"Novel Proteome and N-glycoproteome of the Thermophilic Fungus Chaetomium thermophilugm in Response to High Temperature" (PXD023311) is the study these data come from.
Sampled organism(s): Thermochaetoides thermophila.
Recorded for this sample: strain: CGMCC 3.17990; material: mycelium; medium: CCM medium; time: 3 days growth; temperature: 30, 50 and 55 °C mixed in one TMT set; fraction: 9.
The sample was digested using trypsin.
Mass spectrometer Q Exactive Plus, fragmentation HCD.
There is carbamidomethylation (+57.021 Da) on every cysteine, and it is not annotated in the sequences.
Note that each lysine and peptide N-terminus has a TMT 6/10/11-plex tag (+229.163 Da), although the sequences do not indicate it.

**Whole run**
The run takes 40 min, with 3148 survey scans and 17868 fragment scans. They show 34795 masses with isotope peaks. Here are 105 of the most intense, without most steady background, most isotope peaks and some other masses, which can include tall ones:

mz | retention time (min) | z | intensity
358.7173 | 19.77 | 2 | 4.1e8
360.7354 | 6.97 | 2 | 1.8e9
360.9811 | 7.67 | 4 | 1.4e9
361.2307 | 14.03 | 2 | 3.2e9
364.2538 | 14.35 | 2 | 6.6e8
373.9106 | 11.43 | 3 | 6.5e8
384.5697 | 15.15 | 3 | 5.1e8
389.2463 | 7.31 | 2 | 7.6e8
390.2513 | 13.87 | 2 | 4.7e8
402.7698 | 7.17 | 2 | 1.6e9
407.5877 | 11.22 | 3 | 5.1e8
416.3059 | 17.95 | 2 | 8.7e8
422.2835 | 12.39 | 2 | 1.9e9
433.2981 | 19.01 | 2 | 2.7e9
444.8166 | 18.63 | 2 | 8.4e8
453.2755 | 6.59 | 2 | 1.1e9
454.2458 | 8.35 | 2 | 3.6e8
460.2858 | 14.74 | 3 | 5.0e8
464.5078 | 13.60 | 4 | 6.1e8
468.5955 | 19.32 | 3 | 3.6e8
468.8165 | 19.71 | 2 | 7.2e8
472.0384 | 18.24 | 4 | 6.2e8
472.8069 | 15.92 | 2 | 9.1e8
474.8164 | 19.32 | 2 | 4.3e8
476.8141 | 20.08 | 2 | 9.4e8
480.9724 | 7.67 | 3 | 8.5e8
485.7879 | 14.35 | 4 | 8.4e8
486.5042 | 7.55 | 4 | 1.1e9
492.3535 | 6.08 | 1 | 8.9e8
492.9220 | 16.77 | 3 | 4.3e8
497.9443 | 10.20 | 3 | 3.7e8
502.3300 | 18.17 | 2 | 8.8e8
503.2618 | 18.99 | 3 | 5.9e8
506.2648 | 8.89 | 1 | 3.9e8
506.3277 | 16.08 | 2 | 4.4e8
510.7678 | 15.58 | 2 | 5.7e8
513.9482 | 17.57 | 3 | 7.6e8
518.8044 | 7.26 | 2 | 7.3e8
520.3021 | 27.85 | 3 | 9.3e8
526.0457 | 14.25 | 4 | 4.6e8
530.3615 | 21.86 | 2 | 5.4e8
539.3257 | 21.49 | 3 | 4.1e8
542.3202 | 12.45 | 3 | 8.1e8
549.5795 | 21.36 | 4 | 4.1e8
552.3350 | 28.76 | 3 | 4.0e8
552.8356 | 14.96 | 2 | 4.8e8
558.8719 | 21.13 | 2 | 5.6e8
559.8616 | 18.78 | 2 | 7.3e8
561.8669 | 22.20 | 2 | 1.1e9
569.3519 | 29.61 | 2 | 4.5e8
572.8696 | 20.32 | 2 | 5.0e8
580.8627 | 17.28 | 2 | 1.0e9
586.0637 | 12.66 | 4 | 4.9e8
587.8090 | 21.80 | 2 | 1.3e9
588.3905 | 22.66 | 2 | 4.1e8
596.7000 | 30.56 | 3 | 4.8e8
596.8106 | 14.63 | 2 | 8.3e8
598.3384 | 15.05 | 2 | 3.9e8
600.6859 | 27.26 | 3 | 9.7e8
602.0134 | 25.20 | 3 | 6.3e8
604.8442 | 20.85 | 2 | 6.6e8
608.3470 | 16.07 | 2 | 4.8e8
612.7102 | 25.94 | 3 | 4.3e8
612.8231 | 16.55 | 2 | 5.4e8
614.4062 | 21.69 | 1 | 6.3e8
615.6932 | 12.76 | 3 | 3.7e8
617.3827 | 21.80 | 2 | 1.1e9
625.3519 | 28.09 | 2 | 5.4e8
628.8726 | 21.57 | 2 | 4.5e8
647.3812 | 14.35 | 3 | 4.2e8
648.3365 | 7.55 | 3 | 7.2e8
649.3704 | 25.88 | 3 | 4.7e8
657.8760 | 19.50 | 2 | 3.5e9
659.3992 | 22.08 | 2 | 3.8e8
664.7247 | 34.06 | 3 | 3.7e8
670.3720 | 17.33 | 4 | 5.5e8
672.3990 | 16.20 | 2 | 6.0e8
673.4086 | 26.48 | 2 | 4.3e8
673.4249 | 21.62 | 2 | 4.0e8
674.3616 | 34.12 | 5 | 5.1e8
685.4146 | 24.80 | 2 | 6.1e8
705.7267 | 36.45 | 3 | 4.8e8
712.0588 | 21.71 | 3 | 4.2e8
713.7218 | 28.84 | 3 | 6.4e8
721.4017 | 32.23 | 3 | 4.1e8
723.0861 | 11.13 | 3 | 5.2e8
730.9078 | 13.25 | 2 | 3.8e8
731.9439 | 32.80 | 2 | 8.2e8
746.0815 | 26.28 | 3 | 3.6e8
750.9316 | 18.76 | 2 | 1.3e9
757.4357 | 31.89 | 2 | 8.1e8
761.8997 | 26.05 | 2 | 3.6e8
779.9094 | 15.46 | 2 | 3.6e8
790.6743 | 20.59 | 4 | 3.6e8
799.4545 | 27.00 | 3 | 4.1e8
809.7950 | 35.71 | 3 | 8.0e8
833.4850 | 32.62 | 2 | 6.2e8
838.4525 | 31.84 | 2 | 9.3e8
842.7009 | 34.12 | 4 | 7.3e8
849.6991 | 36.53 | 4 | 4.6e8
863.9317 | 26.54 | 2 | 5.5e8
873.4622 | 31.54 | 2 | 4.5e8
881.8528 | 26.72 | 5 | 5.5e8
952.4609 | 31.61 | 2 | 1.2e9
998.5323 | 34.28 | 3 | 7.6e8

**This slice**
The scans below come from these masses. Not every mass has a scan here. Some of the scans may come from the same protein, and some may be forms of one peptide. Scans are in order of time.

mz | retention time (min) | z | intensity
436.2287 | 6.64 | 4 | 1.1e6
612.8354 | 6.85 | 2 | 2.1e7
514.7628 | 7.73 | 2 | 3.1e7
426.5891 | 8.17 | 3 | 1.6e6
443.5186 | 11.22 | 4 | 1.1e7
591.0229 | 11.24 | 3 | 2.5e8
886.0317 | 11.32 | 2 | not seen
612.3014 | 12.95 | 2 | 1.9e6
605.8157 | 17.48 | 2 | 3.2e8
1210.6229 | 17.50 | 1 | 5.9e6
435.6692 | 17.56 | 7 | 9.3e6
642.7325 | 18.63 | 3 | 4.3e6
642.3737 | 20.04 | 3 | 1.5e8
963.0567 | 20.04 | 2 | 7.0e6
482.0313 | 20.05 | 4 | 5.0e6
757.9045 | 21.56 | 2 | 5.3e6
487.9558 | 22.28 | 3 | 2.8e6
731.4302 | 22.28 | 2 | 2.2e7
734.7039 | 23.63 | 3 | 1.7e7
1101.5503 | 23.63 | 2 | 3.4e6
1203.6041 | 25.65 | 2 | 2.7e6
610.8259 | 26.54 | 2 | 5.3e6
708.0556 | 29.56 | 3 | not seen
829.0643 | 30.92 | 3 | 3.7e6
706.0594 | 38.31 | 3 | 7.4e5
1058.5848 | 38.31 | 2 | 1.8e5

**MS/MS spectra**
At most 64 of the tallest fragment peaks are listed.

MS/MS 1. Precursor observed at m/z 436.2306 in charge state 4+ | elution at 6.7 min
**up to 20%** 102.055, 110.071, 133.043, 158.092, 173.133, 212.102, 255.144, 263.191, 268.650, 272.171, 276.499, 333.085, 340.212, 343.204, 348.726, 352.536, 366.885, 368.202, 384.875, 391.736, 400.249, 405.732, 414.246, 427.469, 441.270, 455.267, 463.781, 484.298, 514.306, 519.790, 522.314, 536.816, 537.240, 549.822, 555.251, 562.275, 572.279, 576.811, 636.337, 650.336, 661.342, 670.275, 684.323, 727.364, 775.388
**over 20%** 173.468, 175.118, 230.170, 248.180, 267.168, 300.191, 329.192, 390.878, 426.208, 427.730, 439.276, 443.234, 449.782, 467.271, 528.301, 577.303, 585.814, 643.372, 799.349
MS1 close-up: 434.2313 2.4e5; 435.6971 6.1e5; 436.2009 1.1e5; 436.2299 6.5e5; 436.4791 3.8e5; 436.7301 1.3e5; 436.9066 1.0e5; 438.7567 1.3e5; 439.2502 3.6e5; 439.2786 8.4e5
Annotation: y1 +R = 175.118 | y2 +P = 272.171 | y3 +G = 329.192 | y4 +N = 443.234 | y5 +E = 572.279 | b4^2 = 348.726 | b5^2 +M = 414.246 | b5^3 = 276.499 | b6^2 +V = 463.781 | b7^2 +E = 528.301 | b7^3 = 352.536 | b8^2 +D = 585.814 | b8^3 = 390.878 | b9^2 +E = 650.336 | y1-NH3 = 158.092 | y2-NH3 = 255.144 | y4-NH3 = 426.208 | y5-NH3 = 555.251 | y6-NH3 = 670.275 | b4-NH3^2 = 340.212 | b5-NH3^2 = 405.732 | b6-NH3^2 = 455.267 | b7-NH3^2 = 519.790 | b8-H2O^2 = 576.811 | b8-NH3^2 = 577.303 | b12-H2O^2 = 775.388 | immonium E = 102.055 | cleaved tag = 230.170
Likeliest peptide: RRPGMVEDENGPR - 99%

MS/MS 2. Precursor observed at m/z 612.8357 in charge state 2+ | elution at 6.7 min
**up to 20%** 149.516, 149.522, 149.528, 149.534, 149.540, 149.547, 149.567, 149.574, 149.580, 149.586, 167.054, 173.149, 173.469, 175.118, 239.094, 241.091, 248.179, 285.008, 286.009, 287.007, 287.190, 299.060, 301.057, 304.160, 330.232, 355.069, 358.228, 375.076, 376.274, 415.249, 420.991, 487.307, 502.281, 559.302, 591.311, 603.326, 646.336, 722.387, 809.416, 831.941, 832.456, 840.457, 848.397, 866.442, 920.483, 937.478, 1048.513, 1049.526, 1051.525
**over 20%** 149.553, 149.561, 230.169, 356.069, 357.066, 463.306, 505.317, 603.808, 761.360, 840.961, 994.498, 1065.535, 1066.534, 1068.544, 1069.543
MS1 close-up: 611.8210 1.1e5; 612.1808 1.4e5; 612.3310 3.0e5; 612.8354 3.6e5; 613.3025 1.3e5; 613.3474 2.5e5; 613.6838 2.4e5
Annotation: y1 +K = 376.274 | y2 +S = 463.306 | y5 +GSD = 722.387 | y6 +S = 809.416 | y7 +G = 866.442 | y8 +A = 937.478 | b1 +G = 287.190 | b2 +A = 358.228 | b3 +G = 415.249 | b4 +S = 502.281 | b5 +G = 559.302 | b6 +S = 646.336 | b7 +D = 761.360 | b8 +S = 848.397 | a2 = 330.232 | prec-H2O^2 = 603.326 | cleaved tag = 230.169
Likeliest peptide: GAGSGSDSK via the M+1 peak - 99%

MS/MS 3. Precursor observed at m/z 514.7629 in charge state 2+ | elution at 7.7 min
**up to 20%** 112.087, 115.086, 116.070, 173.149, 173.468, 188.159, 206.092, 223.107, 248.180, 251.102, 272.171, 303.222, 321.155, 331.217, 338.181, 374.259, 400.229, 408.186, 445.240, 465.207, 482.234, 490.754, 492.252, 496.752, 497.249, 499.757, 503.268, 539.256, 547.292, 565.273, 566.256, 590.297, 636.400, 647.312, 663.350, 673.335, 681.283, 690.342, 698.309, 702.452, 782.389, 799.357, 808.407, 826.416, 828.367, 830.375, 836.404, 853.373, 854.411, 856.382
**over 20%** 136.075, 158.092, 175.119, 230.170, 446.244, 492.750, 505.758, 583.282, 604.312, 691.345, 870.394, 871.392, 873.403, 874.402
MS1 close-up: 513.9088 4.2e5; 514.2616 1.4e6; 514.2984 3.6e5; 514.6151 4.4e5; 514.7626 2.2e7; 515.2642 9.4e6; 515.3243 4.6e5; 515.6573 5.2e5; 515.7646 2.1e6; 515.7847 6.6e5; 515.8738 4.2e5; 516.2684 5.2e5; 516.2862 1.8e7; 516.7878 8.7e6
Annotation: y1 +R = 175.119 | y2 +Y = 338.181 | y4 +GS = 482.234 | y5 +T = 583.282 | y6 +D = 698.309 | b1 +T = 331.217 | b2 +D = 446.244 | b3 +T = 547.292 | b4 +G = 604.312 | b5 +S = 691.345 | b6 +Y = 854.411 | y1-NH3 = 158.092 | y2-NH3 = 321.155 | y3-NH3 = 408.186 | y4-NH3 = 465.207 | y5-H2O = 565.273 | y5-NH3 = 566.256 | y6-NH3 = 681.283 | b5-H2O = 673.335 | b6-H2O = 836.404 | a1 = 303.222 | a5 = 663.350 | a6 = 826.416 | prec-H2O^2 = 505.758 | internal-SY-CO = 223.107 | internal-SY = 251.102 | immonium R-NH3 = 112.087 | immonium Y = 136.075 | cleaved tag = 230.170
Likeliest peptide: TDTGSYR - 99%

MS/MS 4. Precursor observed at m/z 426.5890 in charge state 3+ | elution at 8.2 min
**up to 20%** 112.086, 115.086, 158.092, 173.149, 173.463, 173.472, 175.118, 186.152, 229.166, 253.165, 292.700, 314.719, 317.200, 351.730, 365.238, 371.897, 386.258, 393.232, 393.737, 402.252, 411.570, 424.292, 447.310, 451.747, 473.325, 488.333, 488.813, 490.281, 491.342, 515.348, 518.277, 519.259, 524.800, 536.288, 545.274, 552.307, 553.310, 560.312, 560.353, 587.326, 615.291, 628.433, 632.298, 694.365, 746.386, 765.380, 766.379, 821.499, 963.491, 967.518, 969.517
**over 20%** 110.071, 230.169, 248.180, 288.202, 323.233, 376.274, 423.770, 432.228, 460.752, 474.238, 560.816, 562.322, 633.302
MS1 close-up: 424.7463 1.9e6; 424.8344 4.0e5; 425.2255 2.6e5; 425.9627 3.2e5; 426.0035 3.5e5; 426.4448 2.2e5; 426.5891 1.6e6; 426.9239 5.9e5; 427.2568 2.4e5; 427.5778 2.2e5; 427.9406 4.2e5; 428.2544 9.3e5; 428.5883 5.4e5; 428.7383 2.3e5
Annotation: y1 +K = 376.274 | y3^2 +LR = 323.233 | y5^2 +SN = 423.770 | b1 +S = 317.200 | b2 +N[+0.9840] = 432.228 | b3 +S = 519.259 | b4 +N = 633.302 | b5 +L = 746.386 | b6^2 +R = 451.747 | y2-NH3 = 515.348 | y3-NH3 = 628.433 | y3-NH3^2 = 314.719 | b4-H2O = 615.291 | immonium R-NH3 = 112.086 | cleaved tag = 230.169
Likeliest peptide: SN[+0.9840]SNLRK - 98%

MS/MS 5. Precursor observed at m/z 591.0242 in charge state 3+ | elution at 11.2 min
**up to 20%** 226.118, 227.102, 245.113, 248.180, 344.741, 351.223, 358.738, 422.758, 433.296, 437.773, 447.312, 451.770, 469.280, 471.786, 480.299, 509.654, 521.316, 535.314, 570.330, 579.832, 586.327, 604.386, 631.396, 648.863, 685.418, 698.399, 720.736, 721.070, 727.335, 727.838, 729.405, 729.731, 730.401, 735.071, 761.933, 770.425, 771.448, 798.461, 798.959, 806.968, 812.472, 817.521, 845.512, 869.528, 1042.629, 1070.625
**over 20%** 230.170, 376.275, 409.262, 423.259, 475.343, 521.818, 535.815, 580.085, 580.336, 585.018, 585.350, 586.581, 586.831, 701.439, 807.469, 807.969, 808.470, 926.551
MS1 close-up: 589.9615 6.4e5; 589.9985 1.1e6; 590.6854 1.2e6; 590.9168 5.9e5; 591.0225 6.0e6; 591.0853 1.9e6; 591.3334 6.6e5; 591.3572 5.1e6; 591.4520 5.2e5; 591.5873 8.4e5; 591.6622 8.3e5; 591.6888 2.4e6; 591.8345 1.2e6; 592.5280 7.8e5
Annotation: y1 +K = 376.275 | y2 +V = 475.343 | y3 +E = 604.386 | y4 +P = 701.439 | y4^2 = 351.223 | y6 +PQ = 926.551 | b2^2 +KE = 358.738 | b3 +E = 845.512 | b3^2 = 423.259 | b4^2 +P = 471.786 | b5 +Q = 1070.625 | b5^2 = 535.815 | b7^2 +PE = 648.863 | b8^2 +V = 698.399 | y5-NH3 = 812.472 | a3 = 817.521 | a5 = 1042.629 | prec-H2O^3 = 585.018 | prec-NH3^3 = 585.350 | internal-PQ = 226.118 | internal-EP = 227.102 | cleaved tag = 230.170
Likeliest peptide: KEEPQPEVK - 99%

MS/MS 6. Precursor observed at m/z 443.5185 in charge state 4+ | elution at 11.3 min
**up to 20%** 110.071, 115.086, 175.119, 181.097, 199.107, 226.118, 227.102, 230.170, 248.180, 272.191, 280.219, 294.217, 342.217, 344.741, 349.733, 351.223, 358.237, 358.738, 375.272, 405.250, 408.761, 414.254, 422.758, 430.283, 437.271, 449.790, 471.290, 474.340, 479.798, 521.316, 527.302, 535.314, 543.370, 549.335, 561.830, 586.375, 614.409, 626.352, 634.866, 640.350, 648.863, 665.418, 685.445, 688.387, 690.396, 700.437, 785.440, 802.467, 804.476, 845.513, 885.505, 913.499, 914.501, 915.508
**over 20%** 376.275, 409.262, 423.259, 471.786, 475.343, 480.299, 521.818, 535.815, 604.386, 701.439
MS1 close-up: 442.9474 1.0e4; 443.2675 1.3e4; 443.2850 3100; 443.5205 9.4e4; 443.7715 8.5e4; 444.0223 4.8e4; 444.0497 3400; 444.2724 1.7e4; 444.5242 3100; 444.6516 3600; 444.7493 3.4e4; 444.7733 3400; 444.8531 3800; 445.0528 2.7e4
The same neutral mass as scan 5, at another charge and at about the same time. The peaks in common include that scan's b4^2, b5^2, b7^2, y1, y2, y3, y4 and y4^2.
Annotation: y1 +K = 376.275 | y2 +V = 475.343 | y3 +E = 604.386 | y4 +P = 701.439 | y4^2 = 351.223 | b1^2 +K = 294.217 | b2^2 +E = 358.738 | b3 +E = 845.513 | b3^2 = 423.259 | b4^2 +P = 471.786 | b5^2 +Q = 535.815 | b7^2 +PE = 648.863 | y3-H2O = 586.375 | y4-H2O^2 = 342.217 | b2-H2O^2 = 349.733 | b3-H2O^2 = 414.254 | b5-NH3^2 = 527.302 | b7-NH3^2 = 640.350 | internal-EP-CO = 199.107 | internal-PQ = 226.118 | internal-EP = 227.102 | cleaved tag = 230.170
Likeliest peptide: KEEPQPEVK - 99%

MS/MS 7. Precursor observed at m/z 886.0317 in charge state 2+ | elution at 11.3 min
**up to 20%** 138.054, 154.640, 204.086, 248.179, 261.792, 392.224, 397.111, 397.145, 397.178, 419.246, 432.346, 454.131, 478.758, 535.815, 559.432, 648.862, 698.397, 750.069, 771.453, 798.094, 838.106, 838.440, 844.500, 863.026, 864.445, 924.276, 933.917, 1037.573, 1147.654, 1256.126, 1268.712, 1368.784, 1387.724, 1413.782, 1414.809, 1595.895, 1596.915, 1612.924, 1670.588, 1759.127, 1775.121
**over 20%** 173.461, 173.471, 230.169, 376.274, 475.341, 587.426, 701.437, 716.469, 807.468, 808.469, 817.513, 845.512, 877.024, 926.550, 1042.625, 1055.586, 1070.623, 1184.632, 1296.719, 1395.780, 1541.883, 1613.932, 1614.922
The same neutral mass as scan 5, at another charge and at about the same time. The peaks in common include scan 5's b5, b5^2, b7^2, b8^2, y1, y2, y4 and y6.
Annotation: y1 +K = 376.274 | y2 +V = 475.341 | y4 +PE = 701.437 | y6 +PQ = 926.550 | y7 +E = 1055.586 | y8 +E = 1184.632 | b1 +K = 587.426 | b2 +E = 716.469 | b3 +E = 845.512 | b5 +PQ = 1070.623 | b5^2 = 535.815 | b7 +PE = 1296.719 | b7^2 = 648.862 | b8 +V = 1395.780 | b8^2 = 698.397 | y7-H2O = 1037.573 | a1 = 559.432 | a3 = 817.513 | a5 = 1042.625 | prec-H2O^2 = 877.024 | cleaved tag = 230.169
Likeliest peptide: KEEPQPEVK - 99%

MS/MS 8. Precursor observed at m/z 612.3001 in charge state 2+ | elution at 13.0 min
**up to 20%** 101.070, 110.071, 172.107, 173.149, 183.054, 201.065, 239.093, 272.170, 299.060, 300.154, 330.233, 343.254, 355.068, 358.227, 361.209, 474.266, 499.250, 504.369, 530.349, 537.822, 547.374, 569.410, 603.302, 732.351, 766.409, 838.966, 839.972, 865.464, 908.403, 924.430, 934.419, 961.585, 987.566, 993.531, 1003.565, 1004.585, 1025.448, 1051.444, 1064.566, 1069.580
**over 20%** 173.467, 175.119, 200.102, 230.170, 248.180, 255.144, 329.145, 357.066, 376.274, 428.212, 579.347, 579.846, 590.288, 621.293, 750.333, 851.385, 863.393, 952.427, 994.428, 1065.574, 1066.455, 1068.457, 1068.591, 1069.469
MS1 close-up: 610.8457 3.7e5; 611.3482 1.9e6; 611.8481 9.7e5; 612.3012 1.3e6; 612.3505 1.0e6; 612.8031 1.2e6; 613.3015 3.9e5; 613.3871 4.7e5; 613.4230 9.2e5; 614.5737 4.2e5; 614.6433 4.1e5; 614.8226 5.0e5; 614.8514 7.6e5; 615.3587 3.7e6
Annotation: y1 +R = 175.119 | y2 +P = 272.170 | y4 +TT = 474.266 | y5 +E = 603.302 | y6 +E = 732.351 | y7 +M = 863.393 | b1 +M = 361.209 | b3 +ME = 621.293 | b4 +E = 750.333 | b5 +T = 851.385 | b6 +T = 952.427 | y2-NH3 = 255.144 | b6-H2O = 934.419 | a6 = 924.430 | cleaved tag = 230.170
Likeliest peptide: MMEETTPR - 99%

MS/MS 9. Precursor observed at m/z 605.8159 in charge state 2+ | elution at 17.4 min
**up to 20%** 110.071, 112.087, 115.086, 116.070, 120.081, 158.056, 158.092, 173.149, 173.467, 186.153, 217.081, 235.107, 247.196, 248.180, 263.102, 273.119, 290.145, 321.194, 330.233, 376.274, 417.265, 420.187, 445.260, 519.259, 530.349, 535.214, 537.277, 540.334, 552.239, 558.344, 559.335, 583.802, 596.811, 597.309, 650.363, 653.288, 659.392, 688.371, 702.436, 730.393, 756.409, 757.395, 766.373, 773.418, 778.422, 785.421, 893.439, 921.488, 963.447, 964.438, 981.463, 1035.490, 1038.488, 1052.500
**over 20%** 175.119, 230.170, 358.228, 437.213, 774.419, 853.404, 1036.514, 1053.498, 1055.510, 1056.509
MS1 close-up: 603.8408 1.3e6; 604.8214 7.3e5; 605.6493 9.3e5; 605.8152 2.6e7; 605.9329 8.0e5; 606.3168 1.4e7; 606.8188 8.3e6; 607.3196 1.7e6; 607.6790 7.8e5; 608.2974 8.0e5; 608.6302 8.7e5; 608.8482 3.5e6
Annotation: y1 +R = 175.119 | y2 +D = 290.145 | y3 +F = 437.213 | y4 +D = 552.239 | y5 +T = 653.288 | y6 +L = 766.373 | y7 +S = 853.404 | b1 +Q = 358.228 | b2 +S = 445.260 | b3 +L = 558.344 | b4 +T = 659.392 | b5 +D = 774.419 | b6 +F = 921.488 | b7 +D = 1036.514 | y1-NH3 = 158.092 | y2-NH3 = 273.119 | y3-NH3 = 420.187 | y4-NH3 = 535.214 | b3-H2O = 540.334 | b5-H2O = 756.409 | b5-NH3 = 757.395 | a1 = 330.233 | a2 = 417.265 | a3 = 530.349 | prec-H2O^2 = 596.811 | prec-NH3^2 = 597.309 | internal-TD = 217.081 | internal-DF-CO = 235.107 | internal-DF = 263.102 | immonium R-NH3 = 112.087 | immonium F = 120.081 | cleaved tag = 230.170
Likeliest peptide: QSLTDFDR - 99%

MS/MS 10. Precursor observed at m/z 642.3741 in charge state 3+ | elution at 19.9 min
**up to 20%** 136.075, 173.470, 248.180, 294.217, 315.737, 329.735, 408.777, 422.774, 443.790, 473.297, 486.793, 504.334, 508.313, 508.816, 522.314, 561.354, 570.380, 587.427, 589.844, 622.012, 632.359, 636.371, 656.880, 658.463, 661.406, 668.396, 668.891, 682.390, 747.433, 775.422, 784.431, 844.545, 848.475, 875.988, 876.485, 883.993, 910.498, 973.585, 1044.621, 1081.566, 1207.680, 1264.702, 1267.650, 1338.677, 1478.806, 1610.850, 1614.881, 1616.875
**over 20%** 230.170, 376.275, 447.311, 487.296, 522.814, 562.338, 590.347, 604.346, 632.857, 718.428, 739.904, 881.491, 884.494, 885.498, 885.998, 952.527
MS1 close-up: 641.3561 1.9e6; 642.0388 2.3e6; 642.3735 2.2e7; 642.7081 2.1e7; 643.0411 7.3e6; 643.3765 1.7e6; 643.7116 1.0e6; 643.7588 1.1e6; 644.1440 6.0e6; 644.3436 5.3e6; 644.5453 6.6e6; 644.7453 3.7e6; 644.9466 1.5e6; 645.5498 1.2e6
Annotation: y1 +K = 376.275 | y2 +A = 447.311 | y3 +D = 562.338 | y4 +V = 661.406 | y5 +G = 718.428 | y6 +Y = 881.491 | y7 +A = 952.527 | y8 +E = 1081.566 | y9 +W = 1267.650 | y10 +A = 1338.677 | b1 +K = 587.427 | b1^2 = 294.217 | b2 +A = 658.463 | b2^2 = 329.735 | b3 +W = 844.545 | b3^2 = 422.774 | b4 +E = 973.585 | b4^2 = 487.296 | b5 +A = 1044.621 | b5^2 = 522.814 | b6 +Y = 1207.680 | b6^2 = 604.346 | b7 +G = 1264.702 | b7^2 = 632.857 | b8^2 +V = 682.390 | b9 +D = 1478.806 | b9^2 = 739.904 | b10^2 +A = 775.422 | prec-H2O^3 = 636.371 | immonium Y = 136.075 | cleaved tag = 230.170
Likeliest peptide: KAWEAYGVDAK - 99%

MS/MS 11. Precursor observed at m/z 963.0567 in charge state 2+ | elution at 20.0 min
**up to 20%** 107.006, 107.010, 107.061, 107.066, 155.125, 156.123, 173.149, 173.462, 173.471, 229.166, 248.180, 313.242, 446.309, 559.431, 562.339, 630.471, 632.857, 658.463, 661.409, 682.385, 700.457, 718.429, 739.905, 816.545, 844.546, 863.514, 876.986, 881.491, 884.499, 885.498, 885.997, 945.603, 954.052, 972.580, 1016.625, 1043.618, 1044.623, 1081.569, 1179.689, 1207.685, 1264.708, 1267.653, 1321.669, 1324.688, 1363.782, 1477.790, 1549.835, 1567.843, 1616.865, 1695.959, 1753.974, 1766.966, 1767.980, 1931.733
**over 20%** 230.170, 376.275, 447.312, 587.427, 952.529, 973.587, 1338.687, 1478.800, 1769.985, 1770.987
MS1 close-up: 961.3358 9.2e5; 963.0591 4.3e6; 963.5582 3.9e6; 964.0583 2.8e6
Same neutral mass as scan 10, at another charge and at about the same time. Shared peaks include that scan's y3, y4, y5, y6, y7, y8, y9 and y10.
Annotation: y1 +K = 376.275 | y2 +A = 447.312 | y3 +D = 562.339 | y4 +V = 661.409 | y5 +G = 718.429 | y6 +Y = 881.491 | y7 +A = 952.529 | y8 +E = 1081.569 | y9 +W = 1267.653 | y10 +A = 1338.687 | b1 +K = 587.427 | b2 +A = 658.463 | b3 +W = 844.546 | b4 +E = 973.587 | b5 +A = 1044.623 | b6 +Y = 1207.685 | b7 +G = 1264.708 | b7^2 = 632.857 | b8 +V = 1363.782 | b8^2 = 682.385 | b9 +D = 1478.800 | b9^2 = 739.905 | b10 +A = 1549.835 | y10-NH3 = 1321.669 | a1 = 559.431 | a2 = 630.471 | a3 = 816.545 | a5 = 1016.625 | a6 = 1179.689 | prec-H2O^2 = 954.052 | cleaved tag = 230.170
Likeliest peptide: KAWEAYGVDAK - 99%

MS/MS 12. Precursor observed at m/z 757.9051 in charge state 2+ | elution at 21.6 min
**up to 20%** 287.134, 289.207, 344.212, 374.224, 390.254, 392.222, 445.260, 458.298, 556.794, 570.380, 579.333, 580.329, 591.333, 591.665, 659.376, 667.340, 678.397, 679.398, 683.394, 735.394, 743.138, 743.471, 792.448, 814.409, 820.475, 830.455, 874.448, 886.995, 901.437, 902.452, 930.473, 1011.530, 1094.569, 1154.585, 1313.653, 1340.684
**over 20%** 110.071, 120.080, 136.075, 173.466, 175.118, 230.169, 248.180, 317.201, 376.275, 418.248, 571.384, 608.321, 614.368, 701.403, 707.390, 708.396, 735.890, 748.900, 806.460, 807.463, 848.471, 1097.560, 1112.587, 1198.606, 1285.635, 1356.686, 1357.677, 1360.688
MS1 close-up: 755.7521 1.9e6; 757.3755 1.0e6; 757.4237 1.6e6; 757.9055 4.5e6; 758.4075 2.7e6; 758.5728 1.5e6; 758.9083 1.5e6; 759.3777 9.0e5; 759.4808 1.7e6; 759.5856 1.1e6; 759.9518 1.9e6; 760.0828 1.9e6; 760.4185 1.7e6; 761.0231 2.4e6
Annotation: y1 +R = 175.118 | y5 = 667.340 | y6 +F = 814.409 | y7 +S = 901.437 | y9 +PV = 1097.560 | y10 +T = 1198.606 | b1 +S = 317.201 | b2 +T = 418.248 | b4 +PV = 614.368 | b5 +S = 701.403 | b6 +F = 848.471 | b7 +Y = 1011.530 | b8 +T = 1112.587 | b10 +VE = 1340.684 | y2-NH3 = 287.134 | b5-H2O = 683.394 | b6-H2O = 830.455 | b8-H2O = 1094.569 | a1 = 289.207 | a2 = 390.254 | a6 = 820.475 | prec-H2O^2 = 748.900 | immonium F = 120.080 | immonium Y = 136.075 | cleaved tag = 230.169
Likeliest peptide: STPVSFYTVER - 99%

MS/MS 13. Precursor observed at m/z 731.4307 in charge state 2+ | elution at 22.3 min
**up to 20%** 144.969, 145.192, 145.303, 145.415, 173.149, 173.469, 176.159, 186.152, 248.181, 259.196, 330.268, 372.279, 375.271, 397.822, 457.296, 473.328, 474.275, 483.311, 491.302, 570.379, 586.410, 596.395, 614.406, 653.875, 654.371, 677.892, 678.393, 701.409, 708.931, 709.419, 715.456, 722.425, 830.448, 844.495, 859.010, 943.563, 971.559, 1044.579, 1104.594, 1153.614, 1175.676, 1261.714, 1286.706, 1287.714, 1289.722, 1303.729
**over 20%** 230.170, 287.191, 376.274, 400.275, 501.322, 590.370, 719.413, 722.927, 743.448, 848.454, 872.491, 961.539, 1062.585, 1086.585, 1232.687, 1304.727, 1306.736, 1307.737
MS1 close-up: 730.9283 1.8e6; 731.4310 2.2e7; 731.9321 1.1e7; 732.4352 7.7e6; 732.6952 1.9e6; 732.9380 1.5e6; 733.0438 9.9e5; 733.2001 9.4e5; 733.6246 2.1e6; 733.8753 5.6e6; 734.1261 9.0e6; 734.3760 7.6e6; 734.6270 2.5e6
Annotation: y1 +K = 376.274 | y2 +D = 491.302 | y3 +V = 590.370 | y4 +Q[+0.9840] = 719.413 | y5 +E = 848.454 | y6 +L = 961.539 | y7 +T = 1062.585 | y8 +L = 1175.676 | b1 +G = 287.191 | b2 +L = 400.275 | b3 +T = 501.322 | b4 +L = 614.406 | b5 +E = 743.448 | b6 +Q[+0.9840] = 872.491 | b7 +V = 971.559 | b8 +D = 1086.585 | y2-NH3 = 474.275 | y5-H2O = 830.448 | y7-H2O = 1044.579 | b3-H2O = 483.311 | b4-H2O = 596.395 | a1 = 259.196 | a2 = 372.279 | a3 = 473.328 | a4 = 586.410 | a5 = 715.456 | a6 = 844.495 | a7 = 943.563 | prec-H2O^2 = 722.425 | cleaved tag = 230.170 | prec-H2O^2 isotope = 722.927
Likeliest peptide: GLTLEQ[+0.9840]VDK - 99%

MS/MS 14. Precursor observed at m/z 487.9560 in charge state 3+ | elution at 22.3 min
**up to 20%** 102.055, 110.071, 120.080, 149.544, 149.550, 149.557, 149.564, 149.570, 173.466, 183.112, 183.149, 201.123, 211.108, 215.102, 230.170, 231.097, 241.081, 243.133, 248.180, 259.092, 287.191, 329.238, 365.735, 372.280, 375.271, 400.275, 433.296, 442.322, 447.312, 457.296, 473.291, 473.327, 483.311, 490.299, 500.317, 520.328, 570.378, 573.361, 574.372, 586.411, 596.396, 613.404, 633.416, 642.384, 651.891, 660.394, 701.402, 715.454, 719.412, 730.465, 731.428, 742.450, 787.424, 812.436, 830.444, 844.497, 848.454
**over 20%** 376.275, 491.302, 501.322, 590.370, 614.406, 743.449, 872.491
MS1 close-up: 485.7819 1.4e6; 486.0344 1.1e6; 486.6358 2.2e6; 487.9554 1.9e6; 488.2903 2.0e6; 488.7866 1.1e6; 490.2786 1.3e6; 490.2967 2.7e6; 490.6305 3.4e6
Same neutral mass as scan 13, in a different charge state and at about the same time. The peaks in common include that scan's b4, b5, b6, y1, y2, y3, y4 and y5.
Annotation: y1 +K = 376.275 | y2 +D = 491.302 | y3 +V = 590.370 | y4 +Q[+0.9840] = 719.412 | y5 +E = 848.454 | b1 +G = 287.191 | b2 +L = 400.275 | b3 +T = 501.322 | b4 +L = 614.406 | b5 +E = 743.449 | b6 +Q[+0.9840] = 872.491 | y2-H2O = 473.291 | y4-H2O = 701.402 | y5-H2O = 830.444 | b3-H2O = 483.311 | b4-H2O = 596.396 | a2 = 372.280 | a3 = 473.327 | a4 = 586.411 | a5 = 715.454 | a6 = 844.497 | prec^2 = 731.428 | internal-VD = 215.102 | internal-EQ[+0.9840]-CO = 231.097 | internal-EQ[+0.9840]-H2O = 241.081 | internal-LE = 243.133 | internal-EQ[+0.9840] = 259.092 | immonium E = 102.055 | cleaved tag = 230.170
Likeliest peptide: GLTLEQ[+0.9840]VDK - 99%

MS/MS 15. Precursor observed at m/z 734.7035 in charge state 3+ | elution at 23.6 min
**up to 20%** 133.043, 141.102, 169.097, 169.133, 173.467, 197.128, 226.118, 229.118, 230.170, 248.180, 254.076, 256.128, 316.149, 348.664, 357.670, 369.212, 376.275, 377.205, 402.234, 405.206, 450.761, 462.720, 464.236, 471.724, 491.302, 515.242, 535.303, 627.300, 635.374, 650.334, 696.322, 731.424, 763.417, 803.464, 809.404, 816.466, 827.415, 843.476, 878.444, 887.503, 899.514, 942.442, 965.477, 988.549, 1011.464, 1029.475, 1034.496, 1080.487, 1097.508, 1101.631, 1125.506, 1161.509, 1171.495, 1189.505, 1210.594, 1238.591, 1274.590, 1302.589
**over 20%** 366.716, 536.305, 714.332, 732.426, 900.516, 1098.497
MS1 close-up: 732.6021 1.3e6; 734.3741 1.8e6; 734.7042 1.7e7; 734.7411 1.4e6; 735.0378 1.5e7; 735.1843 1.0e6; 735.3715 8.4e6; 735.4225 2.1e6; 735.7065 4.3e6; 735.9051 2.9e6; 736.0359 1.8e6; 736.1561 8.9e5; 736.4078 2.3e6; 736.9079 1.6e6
Annotation: y1 +K = 376.275 | y2 +C = 536.305 | y3 +V = 635.374 | y4 +P = 732.426 | y4^2 = 366.716 | y5 +A = 803.464 | y5^2 = 402.234 | y6 +P = 900.516 | y6^2 = 450.761 | b1 +M[+15.9949] = 377.205 | b2 +S = 464.236 | b3 +Y = 627.300 | b4 +S = 714.332 | b5 +L = 827.415 | b6 +D = 942.442 | b7 +S = 1029.475 | b8 +C = 1189.505 | b9 +L = 1302.589 | b4-CH4SO = 650.334 | b4-H2O = 696.322 | b5-CH4SO = 763.417 | b5-H2O = 809.404 | b6-CH4SO = 878.444 | b7-CH4SO = 965.477 | b7-H2O = 1011.464 | b8-CH4SO = 1125.506 | b8-H2O = 1171.495 | b9-CH4SO = 1238.591 | a8 = 1161.509 | a9 = 1274.590 | internal-PA-CO = 141.102 | internal-PA = 169.097 | internal-PV-CO = 169.133 | internal-PV = 197.128 | internal-LD = 229.118 | internal-SLD = 316.149 | immonium C(cam) = 133.043 | cleaved tag = 230.170
Likeliest peptide: M[+15.9949]SYSLDSCLPAPVCK - 99%

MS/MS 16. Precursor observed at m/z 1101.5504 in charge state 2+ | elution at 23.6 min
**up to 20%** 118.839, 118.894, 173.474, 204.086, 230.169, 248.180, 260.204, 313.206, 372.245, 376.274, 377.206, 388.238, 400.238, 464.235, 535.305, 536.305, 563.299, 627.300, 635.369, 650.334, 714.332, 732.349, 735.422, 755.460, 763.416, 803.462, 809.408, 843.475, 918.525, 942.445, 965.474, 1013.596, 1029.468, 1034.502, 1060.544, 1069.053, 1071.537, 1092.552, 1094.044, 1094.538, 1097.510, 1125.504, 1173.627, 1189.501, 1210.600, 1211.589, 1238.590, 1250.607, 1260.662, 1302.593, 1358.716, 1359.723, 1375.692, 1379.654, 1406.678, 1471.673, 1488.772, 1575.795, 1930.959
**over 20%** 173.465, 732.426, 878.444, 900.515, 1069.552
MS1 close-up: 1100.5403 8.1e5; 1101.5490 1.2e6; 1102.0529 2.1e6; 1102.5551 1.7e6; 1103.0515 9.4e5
Same neutral mass as scan 15, in a different charge state and at about the same time. The peaks in common include that scan's b8, b9, y1, y2, y3, y4, y5 and y6.
Annotation: y1 +K = 376.274 | y2 +C = 536.305 | y3 +V = 635.369 | y4 +P = 732.426 | y5 +A = 803.462 | y6 +P = 900.515 | y7 +L = 1013.596 | y8 +C = 1173.627 | y9 +S = 1260.662 | y10 +D = 1375.692 | y11 +L = 1488.772 | y12 +S = 1575.795 | b1 +M[+15.9949] = 377.206 | b2 +S = 464.235 | b3 +Y = 627.300 | b4 +S = 714.332 | b6 +LD = 942.445 | b7 +S = 1029.468 | b8 +C = 1189.501 | b9 +L = 1302.593 | b2-CH4SO = 400.238 | b3-CH4SO = 563.299 | b4-CH4SO = 650.334 | b5-CH4SO = 763.416 | b5-H2O = 809.408 | b6-CH4SO = 878.444 | b7-CH4SO = 965.474 | b8-CH4SO = 1125.504 | b9-CH4SO = 1238.590 | b11-CH4SO = 1406.678 | prec-CH4SO^2 = 1069.552 | prec-H2O^2 = 1092.552 | cleaved tag = 230.169
Likeliest peptide: M[+15.9949]SYSLDSCLPAPVCK - 99%

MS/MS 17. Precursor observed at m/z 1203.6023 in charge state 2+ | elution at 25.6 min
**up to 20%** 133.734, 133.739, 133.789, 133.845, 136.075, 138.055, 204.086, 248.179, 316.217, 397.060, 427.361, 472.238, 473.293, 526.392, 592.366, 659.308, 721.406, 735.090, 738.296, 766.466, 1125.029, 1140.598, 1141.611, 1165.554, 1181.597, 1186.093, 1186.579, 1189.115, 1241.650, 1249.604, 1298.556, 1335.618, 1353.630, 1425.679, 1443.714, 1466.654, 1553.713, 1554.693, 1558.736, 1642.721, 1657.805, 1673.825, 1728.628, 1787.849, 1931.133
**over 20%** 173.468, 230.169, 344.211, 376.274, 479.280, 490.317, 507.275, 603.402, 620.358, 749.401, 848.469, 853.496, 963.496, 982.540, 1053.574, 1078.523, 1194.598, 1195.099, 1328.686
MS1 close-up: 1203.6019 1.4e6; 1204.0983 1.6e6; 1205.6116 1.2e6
Annotation: y1 +K = 376.274 | y2 +N = 490.317 | y3 +L = 603.402 | y4 +Y = 766.466 | y5 +S = 853.496 | y6 +E = 982.540 | y7 +A = 1053.574 | y8 +S = 1140.598 | y9 +T = 1241.650 | y10 +S = 1328.686 | y11 +D = 1443.714 | y12 +D = 1558.736 | y13 +V = 1657.805 | b1 +N = 344.211 | b2 +Y = 507.275 | b3 +L = 620.358 | b4 +E = 749.401 | b5 +V = 848.469 | b6 +D = 963.496 | b7 +D = 1078.523 | b8 +S = 1165.554 | b10 +TS = 1353.630 | b12 +AE = 1553.713 | y2-NH3 = 473.293 | b10-H2O = 1335.618 | a1 = 316.217 | a2 = 479.280 | a3 = 592.366 | a4 = 721.406 | prec-H2O^2 = 1194.598 | prec-NH3^2 = 1195.099 | immonium Y = 136.075 | cleaved tag = 230.169 | y8 isotope = 1141.611
Likeliest peptide: NYLEVDDSTSAESYLNK - 99%

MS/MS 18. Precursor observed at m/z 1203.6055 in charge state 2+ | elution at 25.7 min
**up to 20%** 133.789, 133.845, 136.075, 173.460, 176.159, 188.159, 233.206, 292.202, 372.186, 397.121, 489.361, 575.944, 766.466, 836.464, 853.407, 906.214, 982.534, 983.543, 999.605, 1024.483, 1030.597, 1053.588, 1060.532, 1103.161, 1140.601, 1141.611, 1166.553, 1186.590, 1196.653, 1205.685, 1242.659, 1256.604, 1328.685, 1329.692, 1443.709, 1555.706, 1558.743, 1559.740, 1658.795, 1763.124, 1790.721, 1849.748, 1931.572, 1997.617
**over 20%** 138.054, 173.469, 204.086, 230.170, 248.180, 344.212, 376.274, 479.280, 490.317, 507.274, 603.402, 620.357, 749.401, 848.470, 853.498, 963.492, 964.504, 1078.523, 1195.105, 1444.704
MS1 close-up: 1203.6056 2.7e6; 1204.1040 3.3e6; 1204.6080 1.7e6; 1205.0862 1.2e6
Same precursor as scan 17 and at about the same time. The peaks in common include scan 17's y4, y5, y6, y7, y8, y10, y11 and y12.
Annotation: y1 +K = 376.274 | y2 +N = 490.317 | y3 +L = 603.402 | y4 +Y = 766.466 | y5 +S = 853.498 | y6 +E = 982.534 | y7 +A = 1053.588 | y8 +S = 1140.601 | y10 +ST = 1328.685 | y11 +D = 1443.709 | y12 +D = 1558.743 | b1 +N = 344.212 | b2 +Y = 507.274 | b3 +L = 620.357 | b4 +E = 749.401 | b5 +V = 848.470 | b6 +D = 963.492 | b7 +D = 1078.523 | y5-NH3 = 836.464 | a2 = 479.280 | prec-NH3^2 = 1195.105 | immonium Y = 136.075 | cleaved tag = 230.170 | y8 isotope = 1141.611 | y10 isotope = 1329.692 | y12 isotope = 1559.740
Likeliest peptide: NYLEVDDSTSAESYLNK - 99%

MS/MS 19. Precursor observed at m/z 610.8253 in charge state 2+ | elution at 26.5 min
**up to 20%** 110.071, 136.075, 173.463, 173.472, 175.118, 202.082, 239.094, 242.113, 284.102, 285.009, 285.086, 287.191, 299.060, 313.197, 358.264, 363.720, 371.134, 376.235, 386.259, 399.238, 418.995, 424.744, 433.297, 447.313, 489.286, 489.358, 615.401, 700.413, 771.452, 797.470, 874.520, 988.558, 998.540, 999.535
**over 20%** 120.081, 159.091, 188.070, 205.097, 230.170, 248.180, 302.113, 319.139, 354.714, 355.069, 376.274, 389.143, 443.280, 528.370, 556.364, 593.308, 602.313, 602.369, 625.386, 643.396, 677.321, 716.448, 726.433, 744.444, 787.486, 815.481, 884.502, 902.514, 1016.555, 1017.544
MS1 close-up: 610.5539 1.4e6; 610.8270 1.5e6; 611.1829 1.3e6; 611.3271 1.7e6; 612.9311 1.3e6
Annotation: y1 +W = 205.097 | y2 +N = 319.139 | b1 +G = 287.191 | b2 +V = 386.259 | b3 +G = 443.280 | b4 +L = 556.364 | b5 +S = 643.396 | b6 +T = 744.444 | b7 +A = 815.481 | b8 +S = 902.514 | b9 +N = 1016.555 | y2-NH3 = 302.113 | y3-NH3 = 389.143 | b5-H2O = 625.386 | b6-H2O = 726.433 | b7-H2O = 797.470 | b8-H2O = 884.502 | b9-H2O = 998.540 | b9-NH3 = 999.535 | a2 = 358.264 | a4 = 528.370 | a5 = 615.401 | a6 = 716.448 | a7 = 787.486 | a8 = 874.520 | a9 = 988.558 | prec-NH3^2 = 602.313 | internal-SN = 202.082 | immonium W = 159.091 | cleaved tag = 230.170
Likeliest peptide: GVGLSTASNW - 80% or GVGISTASNW - 15%
These differ only by I and L, which have the same mass.

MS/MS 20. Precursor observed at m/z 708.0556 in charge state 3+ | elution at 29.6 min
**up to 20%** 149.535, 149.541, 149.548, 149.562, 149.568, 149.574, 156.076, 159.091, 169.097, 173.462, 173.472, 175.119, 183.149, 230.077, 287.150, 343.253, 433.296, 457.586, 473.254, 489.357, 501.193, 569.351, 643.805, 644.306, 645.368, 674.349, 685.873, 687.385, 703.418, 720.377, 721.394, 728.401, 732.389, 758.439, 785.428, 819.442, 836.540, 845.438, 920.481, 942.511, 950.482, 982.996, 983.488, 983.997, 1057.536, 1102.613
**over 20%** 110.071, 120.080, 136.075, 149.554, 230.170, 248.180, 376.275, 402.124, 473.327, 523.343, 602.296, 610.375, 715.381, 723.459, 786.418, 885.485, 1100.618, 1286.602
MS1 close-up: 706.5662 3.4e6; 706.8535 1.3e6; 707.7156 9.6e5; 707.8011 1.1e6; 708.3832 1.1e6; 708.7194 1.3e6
Annotation: y1 +K = 376.275 | y2 +F = 523.343 | y3 +S = 610.375 | y4 +L = 723.459 | y5 +I = 836.540 | b2 +QD = 473.254 | b3 +E = 602.296 | b4 +I = 715.381 | b5 +A = 786.418 | b6 +V = 885.485 | b7 +G = 942.511 | b8 +D = 1057.536 | b10 +ND = 1286.602 | a4 = 687.385 | internal-DN = 230.077 | internal-GDND = 402.124 | immonium F = 120.080 | cleaved tag = 230.170
Likeliest peptide: QDEIAVGDNDILSFK - 90%

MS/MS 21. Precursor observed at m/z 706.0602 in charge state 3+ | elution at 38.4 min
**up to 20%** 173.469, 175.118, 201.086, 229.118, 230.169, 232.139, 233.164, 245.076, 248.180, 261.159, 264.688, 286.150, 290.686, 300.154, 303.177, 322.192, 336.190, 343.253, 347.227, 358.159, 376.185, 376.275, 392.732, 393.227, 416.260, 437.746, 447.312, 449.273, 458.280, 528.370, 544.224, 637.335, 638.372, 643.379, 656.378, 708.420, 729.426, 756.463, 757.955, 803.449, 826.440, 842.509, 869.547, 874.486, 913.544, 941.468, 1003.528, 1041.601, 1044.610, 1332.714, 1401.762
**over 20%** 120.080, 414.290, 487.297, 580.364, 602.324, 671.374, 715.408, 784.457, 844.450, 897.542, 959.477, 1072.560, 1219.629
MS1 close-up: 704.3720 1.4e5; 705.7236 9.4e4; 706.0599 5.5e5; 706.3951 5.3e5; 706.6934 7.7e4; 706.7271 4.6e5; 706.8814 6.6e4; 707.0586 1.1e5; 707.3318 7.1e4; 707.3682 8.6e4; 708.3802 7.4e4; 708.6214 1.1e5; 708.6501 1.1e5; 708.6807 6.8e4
Annotation: y1 +R = 175.118 | y2 +G = 232.139 | y3 +A = 303.177 | y4 +I = 416.260 | y5 +A = 487.297 | y6 +D = 602.324 | y7 +I = 715.408 | y8 +E = 844.450 | y9 +D = 959.477 | y10 +L = 1072.560 | y11 +F = 1219.629 | y12 +I = 1332.714 | b1 +L = 343.253 | b2 +A = 414.290 | b4 +PC = 671.374 | b5 +L = 784.457 | b6 +I = 897.542 | b7 +F = 1044.610 | b10 +LDE = 1401.762 | y3-NH3 = 286.150 | y8-H2O = 826.440 | y9-H2O = 941.468 | a4 = 643.379 | a5 = 756.463 | a6 = 869.547 | internal-LD = 229.118 | internal-IF-CO = 233.164 | internal-DE = 245.076 | internal-IF = 261.159 | internal-IDA = 300.154 | internal-LDE = 358.159 | internal-FLD = 376.185 | immonium F = 120.080 | cleaved tag = 230.169
Likeliest peptide: LAPCLIFLDEIDAIAGR - 99%
Likely also present: DLPTFAEAQAIAEQIIR (3+, m/z 705.73): b2 = 458.280 | b4 = 656.378 | y6 = 729.426 | b5 = 803.449 | y7 = 842.509 | b6 = 874.486 | y8 = 913.544 | b7 = 1003.528 | y9 = 1041.601

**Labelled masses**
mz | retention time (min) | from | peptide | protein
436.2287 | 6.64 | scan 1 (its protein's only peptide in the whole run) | RRPGMVEDENGPR | Protein kinase domain-containing protein (G0SFC6) (rests on one peptide)
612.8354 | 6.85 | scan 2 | GAGSGSDSK via the M+1 peak | Putative transporter protein (G0S312)
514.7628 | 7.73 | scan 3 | TDTGSYR | Putative transporter protein (G0S312)
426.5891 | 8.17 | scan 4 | SN[+0.9840]SNLRK | Putative transporter protein (G0S312)
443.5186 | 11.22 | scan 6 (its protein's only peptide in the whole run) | KEEPQPEVK | AMP-activated protein kinase glycogen-binding domain-containing protein (G0S9L1) (rests on one peptide)
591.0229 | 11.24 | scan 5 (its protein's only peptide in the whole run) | KEEPQPEVK | AMP-activated protein kinase glycogen-binding domain-containing protein (G0S9L1) (rests on one peptide)
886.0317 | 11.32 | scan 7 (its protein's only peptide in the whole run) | KEEPQPEVK | AMP-activated protein kinase glycogen-binding domain-containing protein (G0S9L1) (rests on one peptide)
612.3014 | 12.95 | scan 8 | MMEETTPR | Putative transporter protein (G0S312)
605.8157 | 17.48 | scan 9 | QSLTDFDR | 60S ribosomal protein L14-like protein (G0S1R0)
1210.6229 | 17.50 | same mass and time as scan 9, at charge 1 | QSLTDFDR | 60S ribosomal protein L14-like protein (G0S1R0)
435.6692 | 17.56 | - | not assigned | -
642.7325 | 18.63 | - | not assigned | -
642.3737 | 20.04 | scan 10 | KAWEAYGVDAK | 60S ribosomal protein L14-like protein (G0S1R0)
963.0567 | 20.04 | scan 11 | KAWEAYGVDAK | 60S ribosomal protein L14-like protein (G0S1R0)
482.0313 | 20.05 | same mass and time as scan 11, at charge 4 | KAWEAYGVDAK | 60S ribosomal protein L14-like protein (G0S1R0)
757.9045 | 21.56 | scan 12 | STPVSFYTVER | Putative transporter protein (G0S312)
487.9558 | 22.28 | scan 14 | GLTLEQ[+0.9840]VDK | Putative transporter protein (G0S312)
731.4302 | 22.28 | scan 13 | GLTLEQ[+0.9840]VDK | Putative transporter protein (G0S312)
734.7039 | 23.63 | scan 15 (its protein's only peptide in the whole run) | M[+15.9949]SYSLDSCLPAPVCK | Putative cell wall protein (G0SFX7) (rests on one peptide)
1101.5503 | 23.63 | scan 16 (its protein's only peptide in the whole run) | M[+15.9949]SYSLDSCLPAPVCK | Putative cell wall protein (G0SFX7) (rests on one peptide)
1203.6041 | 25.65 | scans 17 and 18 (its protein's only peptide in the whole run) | NYLEVDDSTSAESYLNK | COP9 signalosome complex subunit 4 (G0RZP3) (rests on one peptide)
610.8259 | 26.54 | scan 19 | GVGLSTASNW (I or L uncertain) | Putative transporter protein (G0S312)
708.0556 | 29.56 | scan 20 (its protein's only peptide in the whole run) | QDEIAVGDNDILSFK | Uncharacterized protein (G0SDY8) (rests on one peptide)
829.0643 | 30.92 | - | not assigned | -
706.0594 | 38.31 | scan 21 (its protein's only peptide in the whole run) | LAPCLIFLDEIDAIAGR | Peroxisomal ATPase PEX1 (G0RZG1) (rests on one peptide)
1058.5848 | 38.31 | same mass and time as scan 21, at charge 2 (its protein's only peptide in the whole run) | LAPCLIFLDEIDAIAGR | Peroxisomal ATPase PEX1 (G0RZG1) (rests on one peptide)

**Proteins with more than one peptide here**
- Scans 2, 3, 4, 8, 12, 13, 14 and 19: 7 peptides of Putative transporter protein (CTHT_0019260, G0S312, Chaetomium thermophilum). These scans cover residues 322-328, 419-425, 475-485, 574-583, 632-648 and 669-677 of its 680 residues.
- Scans 9, 10 and 11: 2 peptides of 60S ribosomal protein L14-like protein (CTHT_0014490, G0S1R0, Chaetomium thermophilum). These scans cover residues 83-93 and 110-117 of its 142 residues.